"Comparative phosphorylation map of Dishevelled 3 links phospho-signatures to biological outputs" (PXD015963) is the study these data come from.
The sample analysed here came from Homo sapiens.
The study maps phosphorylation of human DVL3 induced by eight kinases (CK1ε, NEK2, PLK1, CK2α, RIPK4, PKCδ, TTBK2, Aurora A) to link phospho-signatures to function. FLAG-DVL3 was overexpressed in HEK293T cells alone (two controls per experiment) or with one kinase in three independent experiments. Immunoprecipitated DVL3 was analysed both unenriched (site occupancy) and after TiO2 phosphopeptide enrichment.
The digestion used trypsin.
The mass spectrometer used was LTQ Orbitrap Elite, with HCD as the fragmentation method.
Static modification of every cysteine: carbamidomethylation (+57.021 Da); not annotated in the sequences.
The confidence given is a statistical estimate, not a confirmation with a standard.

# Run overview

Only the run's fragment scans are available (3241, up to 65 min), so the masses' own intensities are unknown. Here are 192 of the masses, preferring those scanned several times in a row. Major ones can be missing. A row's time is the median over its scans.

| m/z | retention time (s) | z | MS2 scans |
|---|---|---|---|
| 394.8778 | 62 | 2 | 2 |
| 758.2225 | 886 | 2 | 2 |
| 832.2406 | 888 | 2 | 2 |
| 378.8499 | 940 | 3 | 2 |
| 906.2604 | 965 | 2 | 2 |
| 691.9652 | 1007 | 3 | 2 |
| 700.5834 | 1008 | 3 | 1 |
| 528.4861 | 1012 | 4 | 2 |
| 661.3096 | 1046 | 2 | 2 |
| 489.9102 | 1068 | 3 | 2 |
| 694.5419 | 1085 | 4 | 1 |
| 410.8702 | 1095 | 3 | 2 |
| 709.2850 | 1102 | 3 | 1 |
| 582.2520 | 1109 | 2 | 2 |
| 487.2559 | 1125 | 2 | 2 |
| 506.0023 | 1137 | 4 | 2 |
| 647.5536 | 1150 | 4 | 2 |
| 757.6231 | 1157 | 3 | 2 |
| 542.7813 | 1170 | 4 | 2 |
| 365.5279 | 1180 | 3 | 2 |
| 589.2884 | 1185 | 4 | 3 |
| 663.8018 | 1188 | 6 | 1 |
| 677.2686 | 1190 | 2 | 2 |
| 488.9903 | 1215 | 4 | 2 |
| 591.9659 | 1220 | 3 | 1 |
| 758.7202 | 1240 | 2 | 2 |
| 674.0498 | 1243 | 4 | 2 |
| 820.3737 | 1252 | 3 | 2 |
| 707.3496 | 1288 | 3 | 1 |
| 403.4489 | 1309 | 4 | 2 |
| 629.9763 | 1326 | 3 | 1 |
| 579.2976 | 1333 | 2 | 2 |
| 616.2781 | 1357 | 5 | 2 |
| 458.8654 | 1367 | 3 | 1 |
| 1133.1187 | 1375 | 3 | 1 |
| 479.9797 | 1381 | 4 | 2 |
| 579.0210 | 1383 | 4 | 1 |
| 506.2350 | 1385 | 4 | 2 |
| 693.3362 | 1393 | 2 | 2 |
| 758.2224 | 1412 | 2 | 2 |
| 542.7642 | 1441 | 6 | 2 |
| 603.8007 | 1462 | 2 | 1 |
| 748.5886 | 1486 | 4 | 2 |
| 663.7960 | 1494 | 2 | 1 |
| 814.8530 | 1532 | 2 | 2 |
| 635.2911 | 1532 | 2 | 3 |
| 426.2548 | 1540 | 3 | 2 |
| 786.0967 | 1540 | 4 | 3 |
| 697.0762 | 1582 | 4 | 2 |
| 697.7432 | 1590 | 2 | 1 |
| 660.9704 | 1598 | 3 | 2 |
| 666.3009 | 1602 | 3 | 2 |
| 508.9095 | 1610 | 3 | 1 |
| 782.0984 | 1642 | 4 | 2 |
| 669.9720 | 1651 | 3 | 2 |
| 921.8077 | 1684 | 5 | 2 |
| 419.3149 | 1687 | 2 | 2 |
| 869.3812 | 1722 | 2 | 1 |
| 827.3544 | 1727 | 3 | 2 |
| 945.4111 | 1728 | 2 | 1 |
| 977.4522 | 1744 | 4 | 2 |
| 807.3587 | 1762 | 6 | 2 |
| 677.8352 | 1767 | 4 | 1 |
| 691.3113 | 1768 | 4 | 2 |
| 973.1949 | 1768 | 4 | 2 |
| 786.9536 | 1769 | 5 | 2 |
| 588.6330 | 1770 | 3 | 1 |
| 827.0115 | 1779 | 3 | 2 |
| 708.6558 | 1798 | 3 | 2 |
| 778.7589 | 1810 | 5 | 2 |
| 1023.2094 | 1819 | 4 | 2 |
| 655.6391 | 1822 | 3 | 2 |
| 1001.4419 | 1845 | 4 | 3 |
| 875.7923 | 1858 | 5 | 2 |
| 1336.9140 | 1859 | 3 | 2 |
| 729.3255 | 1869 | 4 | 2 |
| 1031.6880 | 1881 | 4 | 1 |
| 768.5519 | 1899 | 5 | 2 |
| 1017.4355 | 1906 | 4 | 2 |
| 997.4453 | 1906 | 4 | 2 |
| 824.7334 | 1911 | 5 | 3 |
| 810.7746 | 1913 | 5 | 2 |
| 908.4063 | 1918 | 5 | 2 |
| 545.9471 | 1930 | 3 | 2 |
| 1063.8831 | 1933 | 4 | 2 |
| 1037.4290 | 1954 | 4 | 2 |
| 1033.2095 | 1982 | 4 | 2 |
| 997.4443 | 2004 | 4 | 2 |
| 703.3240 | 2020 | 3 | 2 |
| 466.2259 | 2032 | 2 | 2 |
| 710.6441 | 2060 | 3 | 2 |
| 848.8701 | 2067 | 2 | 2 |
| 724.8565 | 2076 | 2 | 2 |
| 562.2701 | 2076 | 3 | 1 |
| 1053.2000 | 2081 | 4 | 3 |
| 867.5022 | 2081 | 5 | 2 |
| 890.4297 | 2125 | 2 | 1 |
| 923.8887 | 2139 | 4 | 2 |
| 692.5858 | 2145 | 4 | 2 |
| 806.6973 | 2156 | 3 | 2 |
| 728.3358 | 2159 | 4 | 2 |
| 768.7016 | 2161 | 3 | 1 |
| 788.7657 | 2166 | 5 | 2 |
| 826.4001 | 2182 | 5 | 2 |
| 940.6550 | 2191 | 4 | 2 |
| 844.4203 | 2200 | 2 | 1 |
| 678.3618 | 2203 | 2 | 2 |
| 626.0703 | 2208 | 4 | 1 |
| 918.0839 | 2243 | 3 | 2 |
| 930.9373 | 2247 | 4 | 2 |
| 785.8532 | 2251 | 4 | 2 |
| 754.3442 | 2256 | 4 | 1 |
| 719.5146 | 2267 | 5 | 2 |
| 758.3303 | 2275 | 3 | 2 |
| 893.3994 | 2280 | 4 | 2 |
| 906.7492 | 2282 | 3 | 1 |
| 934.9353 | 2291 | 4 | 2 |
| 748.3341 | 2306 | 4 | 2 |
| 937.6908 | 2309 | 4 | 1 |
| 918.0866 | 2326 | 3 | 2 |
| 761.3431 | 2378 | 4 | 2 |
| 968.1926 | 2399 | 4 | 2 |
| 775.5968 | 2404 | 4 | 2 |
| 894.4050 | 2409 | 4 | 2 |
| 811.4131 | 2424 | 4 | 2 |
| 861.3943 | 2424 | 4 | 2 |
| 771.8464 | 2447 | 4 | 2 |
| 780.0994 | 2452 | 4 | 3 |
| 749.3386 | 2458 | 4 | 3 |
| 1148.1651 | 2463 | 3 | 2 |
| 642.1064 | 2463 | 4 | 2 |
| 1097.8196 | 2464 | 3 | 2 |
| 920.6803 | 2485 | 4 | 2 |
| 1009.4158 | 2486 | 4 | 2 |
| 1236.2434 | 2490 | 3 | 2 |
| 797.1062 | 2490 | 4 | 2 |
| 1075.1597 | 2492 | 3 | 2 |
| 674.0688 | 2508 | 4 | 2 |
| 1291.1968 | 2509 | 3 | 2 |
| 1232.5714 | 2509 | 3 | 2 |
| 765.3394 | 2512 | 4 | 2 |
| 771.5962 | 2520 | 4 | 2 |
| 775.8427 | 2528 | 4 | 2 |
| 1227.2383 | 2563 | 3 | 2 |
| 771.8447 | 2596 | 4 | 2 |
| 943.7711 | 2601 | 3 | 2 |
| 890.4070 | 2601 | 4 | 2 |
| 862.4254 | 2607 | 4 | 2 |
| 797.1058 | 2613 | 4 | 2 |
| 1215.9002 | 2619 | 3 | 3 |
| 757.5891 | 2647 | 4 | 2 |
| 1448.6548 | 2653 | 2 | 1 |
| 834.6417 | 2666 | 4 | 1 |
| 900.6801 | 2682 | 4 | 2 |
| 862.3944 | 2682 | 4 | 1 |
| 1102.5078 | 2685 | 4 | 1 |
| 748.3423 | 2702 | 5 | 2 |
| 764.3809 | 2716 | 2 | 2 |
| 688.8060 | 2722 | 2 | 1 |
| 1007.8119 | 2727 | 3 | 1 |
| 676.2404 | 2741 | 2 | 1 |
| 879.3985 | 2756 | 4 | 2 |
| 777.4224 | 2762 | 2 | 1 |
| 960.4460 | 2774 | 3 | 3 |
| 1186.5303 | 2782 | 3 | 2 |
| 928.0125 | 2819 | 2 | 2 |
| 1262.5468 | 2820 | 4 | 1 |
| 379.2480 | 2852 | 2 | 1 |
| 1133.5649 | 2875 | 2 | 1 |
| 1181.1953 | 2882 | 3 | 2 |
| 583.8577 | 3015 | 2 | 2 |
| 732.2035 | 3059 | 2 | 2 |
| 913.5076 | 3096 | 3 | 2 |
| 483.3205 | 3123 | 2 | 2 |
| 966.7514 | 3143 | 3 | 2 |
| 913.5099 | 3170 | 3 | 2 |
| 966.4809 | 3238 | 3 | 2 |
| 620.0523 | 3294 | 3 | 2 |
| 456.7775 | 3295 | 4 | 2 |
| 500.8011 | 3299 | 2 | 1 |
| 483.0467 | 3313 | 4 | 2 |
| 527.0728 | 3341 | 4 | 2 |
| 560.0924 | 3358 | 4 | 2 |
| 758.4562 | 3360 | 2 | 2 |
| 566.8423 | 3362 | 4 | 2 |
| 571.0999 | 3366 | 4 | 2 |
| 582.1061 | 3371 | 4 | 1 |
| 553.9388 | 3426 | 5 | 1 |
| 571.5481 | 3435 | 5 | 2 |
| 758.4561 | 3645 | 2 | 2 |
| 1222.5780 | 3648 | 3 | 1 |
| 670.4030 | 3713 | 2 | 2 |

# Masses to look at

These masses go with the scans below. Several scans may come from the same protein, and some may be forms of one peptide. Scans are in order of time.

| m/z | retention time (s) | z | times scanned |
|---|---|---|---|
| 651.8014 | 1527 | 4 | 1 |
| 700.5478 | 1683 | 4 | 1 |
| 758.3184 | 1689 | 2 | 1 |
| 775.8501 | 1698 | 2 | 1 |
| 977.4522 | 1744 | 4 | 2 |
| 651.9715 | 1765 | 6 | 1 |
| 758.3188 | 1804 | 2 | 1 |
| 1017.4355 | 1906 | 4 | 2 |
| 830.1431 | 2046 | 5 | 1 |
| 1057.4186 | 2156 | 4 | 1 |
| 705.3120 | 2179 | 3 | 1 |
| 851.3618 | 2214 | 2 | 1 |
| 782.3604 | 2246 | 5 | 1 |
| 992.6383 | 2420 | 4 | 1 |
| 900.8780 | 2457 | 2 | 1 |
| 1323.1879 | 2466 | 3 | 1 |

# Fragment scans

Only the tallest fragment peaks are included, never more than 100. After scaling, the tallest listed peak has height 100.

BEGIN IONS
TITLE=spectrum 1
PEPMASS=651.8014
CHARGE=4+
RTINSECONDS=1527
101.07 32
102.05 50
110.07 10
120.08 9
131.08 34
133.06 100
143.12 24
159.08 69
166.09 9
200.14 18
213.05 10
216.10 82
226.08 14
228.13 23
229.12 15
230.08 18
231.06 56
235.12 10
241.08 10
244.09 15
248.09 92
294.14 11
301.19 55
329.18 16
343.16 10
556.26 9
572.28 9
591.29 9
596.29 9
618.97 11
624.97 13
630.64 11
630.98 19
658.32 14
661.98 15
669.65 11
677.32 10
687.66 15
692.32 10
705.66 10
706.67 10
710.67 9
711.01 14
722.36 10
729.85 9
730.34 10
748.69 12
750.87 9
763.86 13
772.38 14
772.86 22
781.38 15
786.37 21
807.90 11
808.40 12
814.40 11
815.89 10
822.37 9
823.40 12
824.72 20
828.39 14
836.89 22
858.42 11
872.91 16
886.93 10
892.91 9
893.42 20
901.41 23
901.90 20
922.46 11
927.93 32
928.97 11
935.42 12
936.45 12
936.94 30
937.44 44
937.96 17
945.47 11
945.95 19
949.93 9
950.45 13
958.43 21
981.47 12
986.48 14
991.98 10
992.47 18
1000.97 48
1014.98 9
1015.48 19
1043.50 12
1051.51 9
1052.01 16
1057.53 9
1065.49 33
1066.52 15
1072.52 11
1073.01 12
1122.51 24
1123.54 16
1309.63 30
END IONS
Fragment ions: {"133.06": "y1 +N", "248.09": "y2 +D", "556.26": "y16 3+", "159.08": "b2 +TG", "216.10": "b3 +G", "329.18": "b4 +I", "1309.63": "b13", "772.38": "b15 2+ +PH", "807.90": "b16 2+ +A", "893.42": "b19 2+ +GGG", "936.94": "b20 2+ +S", "624.97": "b20 3+", "1000.97": "b21 2+ +Q", "1065.49": "b22 2+ +E", "710.67": "b22 3+", "1122.51": "b23 2+ +N", "748.69": "b23 3+", "786.37": "b24 3+ +L", "824.72": "b25 3+ +D", "230.08": "y2-H2O", "231.06": "y2-NH3", "343.16": "y3-H2O", "823.40": "b9-H2O", "763.86": "b15-NH3 2+", "927.93": "b20-H2O 2+", "991.98": "b21-H2O 2+", "992.47": "b21-NH3 2+", "131.08": "a2", "301.19": "a4", "200.14": "int(NL-CO)", "226.08": "int(EN-H2O)", "228.13": "int(NL)", "229.12": "int(LD)", "235.12": "int(HP)", "244.09": "int(EN)", "101.07": "immonium Q", "102.05": "immonium E", "110.07": "immonium H", "120.08": "immonium F", "711.01": "b22 3+ isotope", "808.40": "b16 2+ isotope", "937.44": "b20 2+ isotope"}
Putative peptide: TGGIGDSRPPSFHPHAGGGSQENLDN
Est. probability: 0.99

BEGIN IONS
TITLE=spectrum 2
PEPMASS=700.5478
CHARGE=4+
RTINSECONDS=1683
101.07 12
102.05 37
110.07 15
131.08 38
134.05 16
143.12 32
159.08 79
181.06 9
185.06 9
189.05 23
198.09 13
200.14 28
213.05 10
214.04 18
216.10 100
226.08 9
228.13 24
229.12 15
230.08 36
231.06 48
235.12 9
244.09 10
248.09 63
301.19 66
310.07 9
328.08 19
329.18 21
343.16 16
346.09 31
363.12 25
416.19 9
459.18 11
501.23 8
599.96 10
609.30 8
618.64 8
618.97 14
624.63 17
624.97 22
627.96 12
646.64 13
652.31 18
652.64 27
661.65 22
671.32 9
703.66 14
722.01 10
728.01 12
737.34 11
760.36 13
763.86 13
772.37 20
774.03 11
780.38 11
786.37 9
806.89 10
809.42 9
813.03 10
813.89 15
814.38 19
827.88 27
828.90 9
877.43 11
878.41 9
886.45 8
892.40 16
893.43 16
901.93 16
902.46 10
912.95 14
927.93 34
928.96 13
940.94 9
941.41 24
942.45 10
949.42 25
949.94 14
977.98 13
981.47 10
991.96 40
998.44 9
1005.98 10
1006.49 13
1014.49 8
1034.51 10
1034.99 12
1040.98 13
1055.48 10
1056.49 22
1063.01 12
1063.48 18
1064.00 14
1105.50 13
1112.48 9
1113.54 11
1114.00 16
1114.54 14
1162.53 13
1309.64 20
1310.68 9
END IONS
Relative to scan 1, the neutral mass is about 194.99 Da heavier. Recurring here: that scan's b2, b3, b4, b13 and b19 2+.
Fragment ions: {"134.05": "y1 +D", "248.09": "y2 +N", "363.12": "y3 +D", "159.08": "b2 +TG", "216.10": "b3 +G", "329.18": "b4 +I", "501.23": "b6 +GD", "1309.64": "b13", "893.43": "b19 2+", "813.03": "b24 3+", "230.08": "y2-H2O", "231.06": "y2-NH3", "346.09": "y3-NH3", "459.18": "y4-NH3", "198.09": "b3-H2O", "763.86": "b15-NH3 2+", "927.93": "b20-H3PO4 2+", "991.96": "b21-H3PO4 2+", "1056.49": "b22-H3PO4 2+", "131.08": "a2", "301.19": "a4", "228.13": "int(GGI)", "343.16": "int(NLD)", "416.19": "int(GDSR)", "101.07": "immonium Q", "102.05": "immonium E", "110.07": "immonium H"}
Putative peptide: TGGIGDSRPPSFHPHAGGGS[+79.9663]QENLDND
Est. probability: 0.98

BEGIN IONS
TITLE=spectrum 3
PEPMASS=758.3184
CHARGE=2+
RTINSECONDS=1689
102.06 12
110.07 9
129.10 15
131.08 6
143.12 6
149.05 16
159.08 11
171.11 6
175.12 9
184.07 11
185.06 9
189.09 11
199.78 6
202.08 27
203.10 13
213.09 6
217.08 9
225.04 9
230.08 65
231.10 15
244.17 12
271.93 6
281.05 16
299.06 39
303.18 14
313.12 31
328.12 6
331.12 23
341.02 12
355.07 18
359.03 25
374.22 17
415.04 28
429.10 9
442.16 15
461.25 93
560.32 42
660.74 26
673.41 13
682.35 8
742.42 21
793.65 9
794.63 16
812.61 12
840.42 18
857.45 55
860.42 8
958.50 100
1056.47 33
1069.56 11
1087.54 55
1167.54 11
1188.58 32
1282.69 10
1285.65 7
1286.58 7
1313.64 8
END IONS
Fragment ions: {"175.12": "y1 +R", "303.18": "y2 +Q", "374.22": "y3 +A", "461.25": "y4 +S", "560.32": "y5 +V", "673.41": "y6 +L", "1056.47": "y9 +TDS[+79.9663]", "1286.58": "y11 +TE", "230.08": "b2 +ND", "331.12": "b3 +T", "742.42": "y7-H3PO4", "857.45": "y8-H3PO4", "958.50": "y9-H3PO4", "1087.54": "y10-H3PO4", "1188.58": "y11-H3PO4", "313.12": "b3-H2O", "442.16": "b4-H2O", "202.08": "a2", "131.08": "int(SA-CO)", "159.08": "int(SA)", "189.09": "int(DT-CO)", "203.10": "int(TE-CO)", "213.09": "int(TE-H2O)", "217.08": "int(DT)", "231.10": "int(TE)", "102.06": "immonium E"}
Putative peptide: NDTETDS[+79.9663]LVSAQR
Est. probability: 0.99

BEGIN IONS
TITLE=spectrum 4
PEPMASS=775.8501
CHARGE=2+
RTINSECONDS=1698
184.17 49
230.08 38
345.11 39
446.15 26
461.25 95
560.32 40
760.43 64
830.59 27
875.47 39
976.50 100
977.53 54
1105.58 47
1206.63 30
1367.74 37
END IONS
Fragment ions: {"461.25": "y4", "560.32": "y5 +V", "760.43": "y7 +SL", "875.47": "y8 +D", "976.50": "y9 +T", "1206.63": "y11 +TE", "230.08": "b2 +DN", "345.11": "b3 +D", "446.15": "b4 +T"}
Putative peptide: DNDTETDSLVSAQR
Est. probability: 0.99

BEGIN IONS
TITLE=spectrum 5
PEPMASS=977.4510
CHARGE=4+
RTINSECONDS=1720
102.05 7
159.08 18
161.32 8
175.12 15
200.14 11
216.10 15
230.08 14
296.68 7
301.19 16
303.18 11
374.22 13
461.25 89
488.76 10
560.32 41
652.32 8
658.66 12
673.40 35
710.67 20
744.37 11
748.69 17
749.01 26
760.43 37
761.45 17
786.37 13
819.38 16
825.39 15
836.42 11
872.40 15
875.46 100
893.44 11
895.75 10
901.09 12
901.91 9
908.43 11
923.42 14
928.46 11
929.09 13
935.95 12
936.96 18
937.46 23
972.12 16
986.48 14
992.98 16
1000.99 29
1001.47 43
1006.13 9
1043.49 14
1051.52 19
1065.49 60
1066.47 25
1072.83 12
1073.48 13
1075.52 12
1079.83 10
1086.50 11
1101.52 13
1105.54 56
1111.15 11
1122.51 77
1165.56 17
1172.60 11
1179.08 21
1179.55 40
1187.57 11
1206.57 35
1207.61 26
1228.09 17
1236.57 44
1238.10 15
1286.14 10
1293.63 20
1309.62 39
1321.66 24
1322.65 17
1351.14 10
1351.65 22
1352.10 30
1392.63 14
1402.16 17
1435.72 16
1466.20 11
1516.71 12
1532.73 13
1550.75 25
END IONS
Relative to scan 1, the neutral mass is about 1302.60 Da heavier. Shared peaks include that scan's b13, b19 2+, b20 2+, b22 2+, b22 3+, b23 2+, b23 3+ and b24 3+.
Fragment ions: {"175.12": "y1 +R", "303.18": "y2 +Q", "374.22": "y3 +A", "461.25": "y4 +S", "560.32": "y5 +V", "673.40": "y6 +L", "760.43": "y7 +S", "875.46": "y8 +D", "488.76": "y9 2+ +T", "1105.54": "y10 +E", "159.08": "b2 +TG", "216.10": "b3 +G", "744.37": "b8", "1309.62": "b13", "893.44": "b19 2+", "936.96": "b20 2+ +S", "1065.49": "b22 2+ +QE", "710.67": "b22 3+", "1122.51": "b23 2+ +N", "748.69": "b23 3+", "786.37": "b24 3+ +L", "1236.57": "b25 2+ +D", "901.09": "b27 3+ +ND", "652.32": "y12-H2O 2+", "1392.63": "b28-H2O 2+", "230.08": "int(DN)", "102.05": "immonium E", "937.46": "b20 2+ isotope"}
Putative peptide: TGGIGDSRPPSFHPHAGGGSQENLDNDTETDSLVSAQR
Est. probability: 0.99

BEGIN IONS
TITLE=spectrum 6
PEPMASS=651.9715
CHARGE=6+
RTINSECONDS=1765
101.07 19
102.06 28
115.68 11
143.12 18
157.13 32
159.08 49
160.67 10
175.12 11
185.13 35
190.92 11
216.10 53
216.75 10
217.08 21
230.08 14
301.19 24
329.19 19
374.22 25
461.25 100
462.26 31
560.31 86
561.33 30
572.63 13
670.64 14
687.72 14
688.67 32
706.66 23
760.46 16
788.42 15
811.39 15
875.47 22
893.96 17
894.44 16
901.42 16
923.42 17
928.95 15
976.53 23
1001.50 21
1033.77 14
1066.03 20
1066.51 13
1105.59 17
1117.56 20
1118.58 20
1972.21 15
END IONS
Same neutral mass as scan 5, in a different charge state. Recurring here: that scan's b2, b3, y1, y3, y4, y5 and y8.
Fragment ions: {"175.12": "y1 +R", "374.22": "y3 +AQ", "461.25": "y4 +S", "560.31": "y5 +V", "875.47": "y8 +DSL", "976.53": "y9 +T", "159.08": "b2 +TG", "216.10": "b3 +G", "329.19": "b4 +I", "301.19": "a4", "101.07": "immonium Q", "102.06": "immonium E"}
Putative peptide: TGGIGDSRPPSFHPHAGGGSQENLDNDTETDSLVSAQR
Est. probability: 0.60

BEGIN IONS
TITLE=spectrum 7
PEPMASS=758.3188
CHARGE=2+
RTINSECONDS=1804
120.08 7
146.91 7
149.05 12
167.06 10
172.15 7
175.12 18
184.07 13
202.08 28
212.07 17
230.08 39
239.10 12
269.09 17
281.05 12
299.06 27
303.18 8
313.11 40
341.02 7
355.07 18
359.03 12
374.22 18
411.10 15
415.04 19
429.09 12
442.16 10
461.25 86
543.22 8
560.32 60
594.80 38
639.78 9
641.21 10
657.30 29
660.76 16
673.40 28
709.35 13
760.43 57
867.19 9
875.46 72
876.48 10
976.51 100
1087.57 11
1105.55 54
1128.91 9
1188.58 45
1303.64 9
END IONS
Same precursor as scan 3, but 2 min later. A modification may sit on another residue here, which would move the fragments between the two sites. Recurring here: that scan's b2, y1, y2, y3, y4, y5 and y6.
Fragment ions: {"175.12": "y1 +R", "303.18": "y2 +Q", "374.22": "y3 +A", "461.25": "y4 +S", "560.32": "y5 +V", "673.40": "y6 +L", "760.43": "y7 +S", "875.46": "y8 +D", "976.51": "y9 +T", "1105.55": "y10 +E", "230.08": "b2 +ND", "411.10": "b3 +T[+79.9663]", "1188.58": "y11-H3PO4", "594.80": "y11-H3PO4 2+", "212.07": "b2-H2O", "313.11": "b3-H3PO4", "442.16": "b4-H3PO4", "202.08": "a2"}
Putative peptide: NDT[+79.9663]ETDSLVSAQR
Est. probability: 0.99

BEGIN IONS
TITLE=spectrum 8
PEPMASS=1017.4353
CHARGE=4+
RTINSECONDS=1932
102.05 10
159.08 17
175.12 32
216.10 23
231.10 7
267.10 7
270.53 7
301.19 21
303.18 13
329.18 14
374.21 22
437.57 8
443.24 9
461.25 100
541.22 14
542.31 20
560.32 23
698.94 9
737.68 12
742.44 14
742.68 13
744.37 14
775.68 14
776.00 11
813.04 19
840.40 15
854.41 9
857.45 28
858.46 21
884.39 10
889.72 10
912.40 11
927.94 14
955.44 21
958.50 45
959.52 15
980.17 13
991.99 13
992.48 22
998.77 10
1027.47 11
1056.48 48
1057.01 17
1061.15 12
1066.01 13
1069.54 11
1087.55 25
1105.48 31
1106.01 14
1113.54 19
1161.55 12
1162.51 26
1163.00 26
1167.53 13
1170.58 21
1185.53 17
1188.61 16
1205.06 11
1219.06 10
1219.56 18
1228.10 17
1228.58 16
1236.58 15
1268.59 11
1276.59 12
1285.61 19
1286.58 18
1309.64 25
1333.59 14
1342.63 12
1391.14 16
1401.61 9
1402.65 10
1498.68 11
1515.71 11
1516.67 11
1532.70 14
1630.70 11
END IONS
Compared with scan 5, this peptide measures about 159.94 Da heavier. Recurring here: that scan's b2, b3, b8, b13, y1, y2 and y3.
Fragment ions: {"175.12": "y1 +R", "303.18": "y2 +Q", "374.21": "y3 +A", "541.22": "y4 +S[+79.9663]", "840.40": "y7 +SLV", "955.44": "y8 +D", "1056.48": "y9 +T", "1185.53": "y10 +E", "1286.58": "y11 +T", "1401.61": "y12 +D", "1630.70": "y14 +DN", "159.08": "b2 +TG", "216.10": "b3 +G", "329.18": "b4 +I", "744.37": "b8", "1309.64": "b13", "1105.48": "b22 2+", "1162.51": "b23 2+ +N", "1219.06": "b24 2+ +L", "813.04": "b24 3+", "1276.59": "b25 2+ +D", "1333.59": "b26 2+ +N", "443.24": "y4-H3PO4", "542.31": "y5-H3PO4", "742.44": "y7-H3PO4", "857.45": "y8-H3PO4", "958.50": "y9-H3PO4", "1087.55": "y10-H3PO4", "1167.53": "y10-H2O", "1188.61": "y11-H3PO4", "1268.59": "y11-H2O", "1532.70": "y14-H3PO4", "927.94": "b20-H3PO4 2+", "1113.54": "b23-H3PO4 2+", "102.05": "immonium E", "1219.56": "b24 2+ isotope"}
Putative peptide: TGGIGDSRPPSFHPHAGGGS[+79.9663]QENLDNDTETDSLVS[+79.9663]AQR
Est. probability: 0.55
Could also be: TGGIGDSRPPSFHPHAGGGS[+79.9663]QENLDNDTETDS[+79.9663]LVSAQR (confidence 0.40)

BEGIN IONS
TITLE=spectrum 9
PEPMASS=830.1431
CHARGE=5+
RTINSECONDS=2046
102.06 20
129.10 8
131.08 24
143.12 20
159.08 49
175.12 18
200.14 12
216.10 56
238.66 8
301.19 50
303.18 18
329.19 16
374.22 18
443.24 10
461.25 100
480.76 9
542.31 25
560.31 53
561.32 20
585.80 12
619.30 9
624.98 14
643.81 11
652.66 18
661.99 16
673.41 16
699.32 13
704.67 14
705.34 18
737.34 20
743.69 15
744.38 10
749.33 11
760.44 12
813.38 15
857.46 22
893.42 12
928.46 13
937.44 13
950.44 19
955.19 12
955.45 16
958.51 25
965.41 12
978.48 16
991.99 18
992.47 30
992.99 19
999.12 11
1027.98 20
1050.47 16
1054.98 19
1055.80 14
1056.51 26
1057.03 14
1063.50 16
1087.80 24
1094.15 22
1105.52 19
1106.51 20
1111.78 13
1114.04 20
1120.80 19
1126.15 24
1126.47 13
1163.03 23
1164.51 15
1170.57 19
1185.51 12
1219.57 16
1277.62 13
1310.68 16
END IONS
Fragment ions: {"175.12": "y1 +R", "303.18": "y2 +Q", "374.22": "y3 +A", "461.25": "y4 +S", "560.31": "y5 +V", "673.41": "y6 +L", "760.44": "y7 +S", "1185.51": "y10 +ET[+79.9663]D", "159.08": "b2 +TG", "216.10": "b3 +G", "329.19": "b4 +I", "744.38": "b8", "893.42": "b19 2+", "443.24": "y4-H2O", "542.31": "y5-H2O", "857.46": "y8-H2O", "958.51": "y9-H3PO4", "749.33": "y13-H3PO4 2+", "991.99": "b21-H3PO4 2+", "1056.51": "b22-H3PO4 2+", "131.08": "a2", "301.19": "a4", "102.06": "immonium E"}
Putative peptide: TGGIGDSRPPSFHPHAGGGS[+79.9663]QENLDNDT[+79.9663]ET[+79.9663]DSLVSAQR
Est. probability: 0.30
Could also be: TGGIGDSRPPS[+79.9663]FHPHAGGGS[+79.9663]QENLDNDTET[+79.9663]DSLVSAQR (confidence 0.10); TGGIGDSRPPSFHPHAGGGS[+79.9663]QENLDNDT[+79.9663]ETDS[+79.9663]LVSAQR (confidence 0.10); TGGIGDSRPPS[+79.9663]FHPHAGGGSQENLDNDT[+79.9663]ET[+79.9663]DSLVSAQR (confidence 0.05)

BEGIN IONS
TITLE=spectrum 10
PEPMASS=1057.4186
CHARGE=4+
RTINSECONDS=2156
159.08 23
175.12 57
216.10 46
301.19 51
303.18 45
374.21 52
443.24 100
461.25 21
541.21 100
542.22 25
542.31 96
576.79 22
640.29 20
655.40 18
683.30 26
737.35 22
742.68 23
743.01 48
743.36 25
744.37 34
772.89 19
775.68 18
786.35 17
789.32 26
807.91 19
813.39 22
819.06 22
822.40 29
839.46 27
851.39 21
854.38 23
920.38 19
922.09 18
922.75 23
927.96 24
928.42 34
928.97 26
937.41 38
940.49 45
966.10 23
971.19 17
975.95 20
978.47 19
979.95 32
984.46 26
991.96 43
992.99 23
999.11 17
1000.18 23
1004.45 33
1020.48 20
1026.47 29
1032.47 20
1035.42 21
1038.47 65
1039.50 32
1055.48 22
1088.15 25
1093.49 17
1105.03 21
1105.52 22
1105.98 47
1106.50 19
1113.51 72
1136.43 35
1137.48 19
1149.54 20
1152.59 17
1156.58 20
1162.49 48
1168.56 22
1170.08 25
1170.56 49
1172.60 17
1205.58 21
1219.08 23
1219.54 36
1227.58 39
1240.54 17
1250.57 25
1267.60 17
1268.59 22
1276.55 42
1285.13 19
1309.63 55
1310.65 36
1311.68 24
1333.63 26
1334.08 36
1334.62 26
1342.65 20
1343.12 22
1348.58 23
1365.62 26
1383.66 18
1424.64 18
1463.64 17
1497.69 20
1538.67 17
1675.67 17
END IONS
Compared with scan 5, the neutral mass is about 319.87 Da heavier. Recurring here: that scan's b2, b3, b8, b13, y1, y2 and y3.
Fragment ions: {"175.12": "y1 +R", "303.18": "y2 +Q", "374.21": "y3 +A", "541.21": "y4 +S[+79.9663]", "640.29": "y5 +V", "1136.43": "y9", "159.08": "b2 +TG", "216.10": "b3 +G", "744.37": "b8", "1309.63": "b13", "1162.49": "b23 2+", "1276.55": "b25 2+ +LD", "1285.13": "b35 3+", "443.24": "y4-H3PO4", "542.31": "y5-H3PO4", "655.40": "y6-H3PO4", "937.41": "y8-H3PO4", "1038.47": "y9-H3PO4", "991.96": "b21-H3PO4 2+", "1113.51": "b23-H3PO4 2+", "1227.58": "b25-H3PO4 2+"}
Putative peptide: TGGIGDSRPPSFHPHAGGGS[+79.9663]QENLDNDT[+79.9663]ETDS[+79.9663]LVS[+79.9663]AQR
Est. probability: 0.80
Could also be: TGGIGDSRPPS[+79.9663]FHPHAGGGSQENLDNDT[+79.9663]ETDS[+79.9663]LVS[+79.9663]AQR (confidence 0.05)

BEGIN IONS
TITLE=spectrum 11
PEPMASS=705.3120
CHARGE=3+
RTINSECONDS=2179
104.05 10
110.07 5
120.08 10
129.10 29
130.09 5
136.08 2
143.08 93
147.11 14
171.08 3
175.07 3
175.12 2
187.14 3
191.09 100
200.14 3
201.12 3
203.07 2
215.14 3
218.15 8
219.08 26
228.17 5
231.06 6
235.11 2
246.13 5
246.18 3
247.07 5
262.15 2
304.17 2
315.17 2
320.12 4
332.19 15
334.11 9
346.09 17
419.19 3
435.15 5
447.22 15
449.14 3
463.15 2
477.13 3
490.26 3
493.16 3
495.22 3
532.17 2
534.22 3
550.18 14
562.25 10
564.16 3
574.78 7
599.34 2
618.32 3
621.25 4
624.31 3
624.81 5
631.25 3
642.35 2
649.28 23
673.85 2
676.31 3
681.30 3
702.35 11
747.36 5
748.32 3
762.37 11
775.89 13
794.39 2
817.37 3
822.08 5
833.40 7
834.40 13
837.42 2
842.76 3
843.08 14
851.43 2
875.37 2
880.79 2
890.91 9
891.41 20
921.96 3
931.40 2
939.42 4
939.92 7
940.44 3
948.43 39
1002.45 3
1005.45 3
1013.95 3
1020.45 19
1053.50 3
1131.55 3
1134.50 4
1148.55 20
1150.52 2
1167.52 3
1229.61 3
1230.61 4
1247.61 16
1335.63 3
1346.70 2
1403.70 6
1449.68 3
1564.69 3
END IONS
Fragment ions: {"147.11": "y1 +K", "218.15": "y2 +A", "332.19": "y3 +N", "447.22": "y4 +D", "562.25": "y5 +D", "649.28": "y6 +S", "762.37": "y7 +I", "891.41": "y8 +E", "1020.45": "y9 +E", "1148.55": "y10 +K", "574.78": "y10 2+", "1247.61": "y11 +V", "624.31": "y11 2+", "1346.70": "y12 +V", "673.85": "y12 2+", "1403.70": "y13 +G", "702.35": "y13 2+", "775.89": "y14 2+ +F", "833.40": "y15 2+ +D", "890.91": "y16 2+ +D", "948.43": "y17 2+ +D", "1013.95": "y18 2+ +M", "219.08": "b2 +SM", "334.11": "b3 +D", "449.14": "b4 +D", "564.16": "b5 +D", "129.10": "y1-H2O", "130.09": "y1-NH3", "200.14": "y2-H2O", "201.12": "y2-NH3", "315.17": "y3-NH3", "1002.45": "y9-H2O", "1229.61": "y11-H2O", "939.42": "y17-H2O 2+", "939.92": "y17-NH3 2+", "191.09": "a2", "175.07": "int(SD-CO)", "203.07": "int(SD)", "228.17": "int(VK)", "231.06": "int(DD)", "247.07": "int(MD)", "304.17": "int(FGV)", "320.12": "int(DFG)", "346.09": "int(DDD)", "419.19": "int(DFGV)", "435.15": "int(DDFG)", "477.13": "int(MDDD)", "493.16": "int(DDDF)", "104.05": "immonium M", "120.08": "immonium F", "1230.61": "y11-H2O isotope"}
Putative peptide: SMDDDFGVVKEEISDDNAK
Est. probability: 0.99

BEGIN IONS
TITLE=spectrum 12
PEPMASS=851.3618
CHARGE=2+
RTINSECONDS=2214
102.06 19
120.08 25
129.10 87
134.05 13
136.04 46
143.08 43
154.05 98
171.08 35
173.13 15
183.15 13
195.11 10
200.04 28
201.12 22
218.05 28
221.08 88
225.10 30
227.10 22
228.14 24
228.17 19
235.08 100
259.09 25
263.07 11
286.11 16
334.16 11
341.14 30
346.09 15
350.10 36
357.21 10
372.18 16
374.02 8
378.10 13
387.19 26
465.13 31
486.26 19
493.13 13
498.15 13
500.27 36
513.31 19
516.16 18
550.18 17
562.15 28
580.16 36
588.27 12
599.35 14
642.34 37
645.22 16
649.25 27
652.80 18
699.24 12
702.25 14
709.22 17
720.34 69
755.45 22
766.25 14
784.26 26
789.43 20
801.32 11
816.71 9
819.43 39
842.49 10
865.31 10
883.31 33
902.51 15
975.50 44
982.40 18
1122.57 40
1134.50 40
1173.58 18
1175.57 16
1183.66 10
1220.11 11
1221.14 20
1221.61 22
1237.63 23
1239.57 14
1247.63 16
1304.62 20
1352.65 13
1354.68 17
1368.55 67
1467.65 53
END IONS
Fragment ions: {"134.05": "y1 +D", "221.08": "y2 +S", "334.16": "y3 +I", "720.34": "y6 +KEE", "975.50": "y9 +GVV", "1122.57": "y10 +F", "1467.65": "y13 +DDD", "235.08": "b2 +SM[+15.9949]", "350.10": "b3 +D", "465.13": "b4 +D", "580.16": "b5 +D", "883.31": "b8 +FGV", "982.40": "b9 +V", "1368.55": "b12 +KEE", "171.08": "b2-CH4SO", "286.11": "b3-CH4SO", "562.15": "b5-H2O", "709.22": "b6-H2O", "865.31": "b8-H2O", "346.09": "int(DDD)", "357.21": "int(VKE)", "378.10": "int(M[+15.9949]DD)", "387.19": "int(KEE)", "500.27": "int(KEEI)", "102.06": "immonium E", "120.08": "immonium F"}
Putative peptide: SM[+15.9949]DDDFGVVKEEISD
Est. probability: 0.99

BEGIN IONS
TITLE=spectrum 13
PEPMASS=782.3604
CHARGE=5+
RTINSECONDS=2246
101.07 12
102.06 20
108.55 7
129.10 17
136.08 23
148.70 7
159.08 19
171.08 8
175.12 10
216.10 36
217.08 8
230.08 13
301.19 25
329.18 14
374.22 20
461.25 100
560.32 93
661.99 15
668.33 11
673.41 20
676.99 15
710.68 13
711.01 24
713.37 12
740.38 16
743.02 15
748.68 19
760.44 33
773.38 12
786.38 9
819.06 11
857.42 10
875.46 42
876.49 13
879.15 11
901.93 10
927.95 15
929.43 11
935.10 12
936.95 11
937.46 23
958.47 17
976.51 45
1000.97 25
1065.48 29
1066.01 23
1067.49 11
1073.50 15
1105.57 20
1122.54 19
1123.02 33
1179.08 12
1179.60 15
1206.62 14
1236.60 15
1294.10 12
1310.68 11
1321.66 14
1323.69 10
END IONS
Fragment ions: {"175.12": "y1 +R", "374.22": "y3 +AQ", "461.25": "y4 +S", "560.32": "y5 +V", "673.41": "y6 +L", "760.44": "y7 +S", "875.46": "y8 +D", "976.51": "y9 +T", "1105.57": "y10 +E", "1206.62": "y11 +T", "159.08": "b2 +TG", "216.10": "b3 +G", "329.18": "b4 +I", "936.95": "b20 2+", "1000.97": "b21 2+ +Q", "1065.48": "b22 2+ +E", "710.68": "b22 3+", "1123.02": "b23 2+ +N[+0.9840]", "1294.10": "b26 2+ +LDN", "935.10": "b28 3+ +DT", "927.95": "b20-H2O 2+", "301.19": "a4", "217.08": "int(DT)", "230.08": "int(DN)", "101.07": "immonium Q", "102.06": "immonium E", "711.01": "b22 3+ isotope", "937.46": "b20 2+ isotope"}
Putative peptide: TGGIGDSRPPSFHPHAGGGSQEN[+0.9840]LDNDTETDSLVSAQR
Est. probability: 0.35
Could also be: TGGIGDSRPPSFHPHAGGGSQENLDN[+0.9840]DTETDSLVSAQR (confidence 0.35); TGGIGDSRPPSFHPHAGGGSQENLDNDTETDSLVSAQR with an M+1 precursor (confidence 0.15)

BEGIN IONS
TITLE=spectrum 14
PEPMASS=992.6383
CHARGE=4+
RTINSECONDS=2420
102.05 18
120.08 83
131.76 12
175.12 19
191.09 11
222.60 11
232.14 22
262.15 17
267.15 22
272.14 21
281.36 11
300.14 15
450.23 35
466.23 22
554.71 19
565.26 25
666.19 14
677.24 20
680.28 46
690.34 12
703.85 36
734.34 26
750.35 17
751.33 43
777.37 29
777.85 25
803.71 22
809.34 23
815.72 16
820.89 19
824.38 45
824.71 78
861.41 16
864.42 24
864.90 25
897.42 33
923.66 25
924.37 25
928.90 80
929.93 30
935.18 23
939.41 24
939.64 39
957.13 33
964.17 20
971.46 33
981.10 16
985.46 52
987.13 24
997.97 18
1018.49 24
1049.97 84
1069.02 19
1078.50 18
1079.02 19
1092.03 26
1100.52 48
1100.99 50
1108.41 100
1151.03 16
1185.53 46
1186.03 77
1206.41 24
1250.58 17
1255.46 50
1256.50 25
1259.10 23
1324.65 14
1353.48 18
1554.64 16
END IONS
Fragment ions: {"175.12": "y1 +R", "262.15": "y2 +S", "450.23": "y4 +ST", "565.26": "y5 +D", "680.28": "y6 +D", "809.34": "y7 +E", "924.37": "y8 +D", "1206.41": "y10 +DS[+79.9663]", "1353.48": "y11 +F", "677.24": "y11 2+", "466.23": "b8 2+", "1018.49": "b9 +S", "703.85": "b13 2+", "777.37": "b14 2+ +M[+15.9949]", "820.89": "b15 2+ +S", "928.90": "b17 2+ +SE", "985.46": "b18 2+ +L", "1049.97": "b19 2+ +E", "1100.52": "b20 2+ +T", "1151.03": "b21 2+ +T", "1108.41": "y10-H3PO4", "554.71": "y10-H3PO4 2+", "1255.46": "y11-H3PO4", "1185.53": "b22-H3PO4 2+", "1259.10": "b23-H3PO4 2+", "102.05": "immonium E", "120.08": "immonium F", "1186.03": "b22-H3PO4 2+ isotope"}
Putative peptide: RREPGGYDSSSTLM[+15.9949]SSELETTS[+79.9663]FFDS[+79.9663]DEDDSTSR
Est. probability: 0.90
Could also be: RREPGGYDSSSTLM[+15.9949]SSELETT[+79.9663]SFFDS[+79.9663]DEDDSTSR (confidence 0.05)

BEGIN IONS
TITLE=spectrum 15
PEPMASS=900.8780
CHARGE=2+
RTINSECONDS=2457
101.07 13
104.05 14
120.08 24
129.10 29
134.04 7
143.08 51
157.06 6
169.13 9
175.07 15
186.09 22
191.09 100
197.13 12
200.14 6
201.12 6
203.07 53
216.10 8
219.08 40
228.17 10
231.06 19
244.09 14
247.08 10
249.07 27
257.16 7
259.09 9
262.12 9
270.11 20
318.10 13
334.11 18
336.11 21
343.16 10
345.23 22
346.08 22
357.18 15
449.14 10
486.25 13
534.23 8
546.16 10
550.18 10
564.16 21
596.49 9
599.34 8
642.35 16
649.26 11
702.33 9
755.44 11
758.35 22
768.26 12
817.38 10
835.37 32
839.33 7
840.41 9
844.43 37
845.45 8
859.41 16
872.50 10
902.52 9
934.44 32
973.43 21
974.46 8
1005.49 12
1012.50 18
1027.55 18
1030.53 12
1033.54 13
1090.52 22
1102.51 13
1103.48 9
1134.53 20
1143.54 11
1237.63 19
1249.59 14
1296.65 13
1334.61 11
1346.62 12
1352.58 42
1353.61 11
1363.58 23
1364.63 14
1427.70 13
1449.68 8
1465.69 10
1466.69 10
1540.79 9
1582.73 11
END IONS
Against scan 11, this peptide measures about 313.17 Da lighter. The peaks in common include scan 11's b2, b3, b4 and b5. Moved by the same mass: that scan's y4 to 134.04 (y1 here), y5 to 249.07 (y2 here), y6 to 336.11 (y3 here), y10 to 835.37 (y7 here), y11 to 934.44 (y8 here).
Fragment ions: {"134.04": "y1 +D", "249.07": "y2 +D", "336.11": "y3 +S", "835.37": "y7", "934.44": "y8 +V", "1090.52": "y10 +GV", "219.08": "b2 +SM", "334.11": "b3 +D", "449.14": "b4 +D", "564.16": "b5 +D", "768.26": "b7 +FG", "1352.58": "b12", "231.06": "y2-H2O", "318.10": "y3-H2O", "1334.61": "y12-H2O", "546.16": "b5-H2O", "191.09": "a2", "486.25": "int(VKEE)", "104.05": "immonium M", "120.08": "immonium F"}
Putative peptide: SMDDDFGVVKEEISDD
Est. probability: 0.99

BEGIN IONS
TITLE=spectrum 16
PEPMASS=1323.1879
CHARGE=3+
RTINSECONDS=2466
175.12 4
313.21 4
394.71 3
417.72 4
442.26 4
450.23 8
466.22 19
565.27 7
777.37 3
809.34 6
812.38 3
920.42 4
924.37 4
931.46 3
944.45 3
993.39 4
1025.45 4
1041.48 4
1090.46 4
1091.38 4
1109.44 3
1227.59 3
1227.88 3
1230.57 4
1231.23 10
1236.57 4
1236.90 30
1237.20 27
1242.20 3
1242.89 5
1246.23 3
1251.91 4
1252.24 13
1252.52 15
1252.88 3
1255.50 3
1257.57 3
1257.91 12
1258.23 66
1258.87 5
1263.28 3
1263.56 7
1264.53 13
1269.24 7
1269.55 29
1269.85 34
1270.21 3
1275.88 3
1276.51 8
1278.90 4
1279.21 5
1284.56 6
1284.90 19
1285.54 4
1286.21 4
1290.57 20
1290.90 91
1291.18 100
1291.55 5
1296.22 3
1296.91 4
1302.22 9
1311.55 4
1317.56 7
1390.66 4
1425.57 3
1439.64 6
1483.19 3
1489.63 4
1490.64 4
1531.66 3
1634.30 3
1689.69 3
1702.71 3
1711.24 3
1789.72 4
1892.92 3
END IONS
Fragment ions: {"175.12": "y1 +R", "450.23": "y4 +STS", "565.27": "y5 +D", "809.34": "y7 +ED", "924.37": "y8 +D", "1091.38": "y9 +S[+79.9663]", "313.21": "b2 +RR", "442.26": "b3 +E", "931.46": "b8", "466.22": "b8 2+", "777.37": "b14 2+", "1025.45": "b18 2+", "993.39": "y9-H3PO4", "1255.50": "y11-H3PO4", "1702.71": "b15-H2O", "1789.72": "b16-H2O"}
Putative peptide: RREPGGYDSSSTLM[+15.9949]S[+79.9663]SELETTSFFDS[+79.9663]DEDDSTSR
Est. probability: 0.25
Could also be: RREPGGYDSSSTLM[+15.9949]SS[+79.9663]ELETTSFFDS[+79.9663]DEDDSTSR (confidence 0.25); RREPGGYDSSS[+79.9663]TLM[+15.9949]SSELETTSFFDS[+79.9663]DEDDSTSR (confidence 0.05); RREPGGYDS[+79.9663]SSTLM[+15.9949]SSELETTSFFDS[+79.9663]DEDDSTSR (confidence 0.05)

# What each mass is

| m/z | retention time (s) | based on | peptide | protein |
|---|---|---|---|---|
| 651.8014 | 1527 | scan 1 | TGGIGDSRPPSFHPHAGGGSQENLDN | DVL3 |
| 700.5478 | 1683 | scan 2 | TGGIGDSRPPSFHPHAGGGS[+79.9663]QENLDND | DVL3 |
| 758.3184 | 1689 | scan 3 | NDTETDS[+79.9663]LVSAQR | DVL3 |
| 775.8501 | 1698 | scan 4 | DNDTETDSLVSAQR | DVL3 |
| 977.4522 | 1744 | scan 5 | TGGIGDSRPPSFHPHAGGGSQENLDNDTETDSLVSAQR | DVL3 |
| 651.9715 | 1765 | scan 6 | TGGIGDSRPPSFHPHAGGGSQENLDNDTETDSLVSAQR (uncertain) | DVL3, if the peptide is right |
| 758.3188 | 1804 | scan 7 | NDT[+79.9663]ETDSLVSAQR | DVL3 |
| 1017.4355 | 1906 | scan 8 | TGGIGDSRPPSFHPHAGGGS[+79.9663]QENLDNDTETDSLVS[+79.9663]AQR (site uncertain) | DVL3 |
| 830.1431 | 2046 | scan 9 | TGGIGDSRPPSFHPHAGGGS[+79.9663]QENLDNDT[+79.9663]ET[+79.9663]DSLVSAQR (only a guess) | DVL3, if the peptide is right |
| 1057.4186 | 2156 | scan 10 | TGGIGDSRPPSFHPHAGGGS[+79.9663]QENLDNDT[+79.9663]ETDS[+79.9663]LVS[+79.9663]AQR (site uncertain) | DVL3 |
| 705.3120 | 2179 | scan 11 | SMDDDFGVVKEEISDDNAK | DVL3 |
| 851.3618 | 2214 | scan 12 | SM[+15.9949]DDDFGVVKEEISD | DVL3 |
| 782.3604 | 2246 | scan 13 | TGGIGDSRPPSFHPHAGGGSQEN[+0.9840]LDNDTETDSLVSAQR (only a guess) | DVL3, if the peptide is right |
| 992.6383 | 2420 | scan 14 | RREPGGYDSSSTLM[+15.9949]SSELETTS[+79.9663]FFDS[+79.9663]DEDDSTSR (site uncertain) | DVL3 |
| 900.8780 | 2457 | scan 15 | SMDDDFGVVKEEISDD | DVL3 |
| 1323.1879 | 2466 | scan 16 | RREPGGYDSSSTLM[+15.9949]S[+79.9663]SELETTSFFDS[+79.9663]DEDDSTSR (only a guess) | DVL3, if the peptide is right |

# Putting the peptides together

- Scans 1, 2, 3, 4, 5, 7, 8, 10, 11, 12, 14 and 15: 9 peptides of Segment polarity protein dishevelled homolog DVL-3 (DVL3, Q92997). These scans cover residues 48-66, 106-143 and 167-200 of its 716 residues. Scans 6, 9, 13 and 16 may belong here too.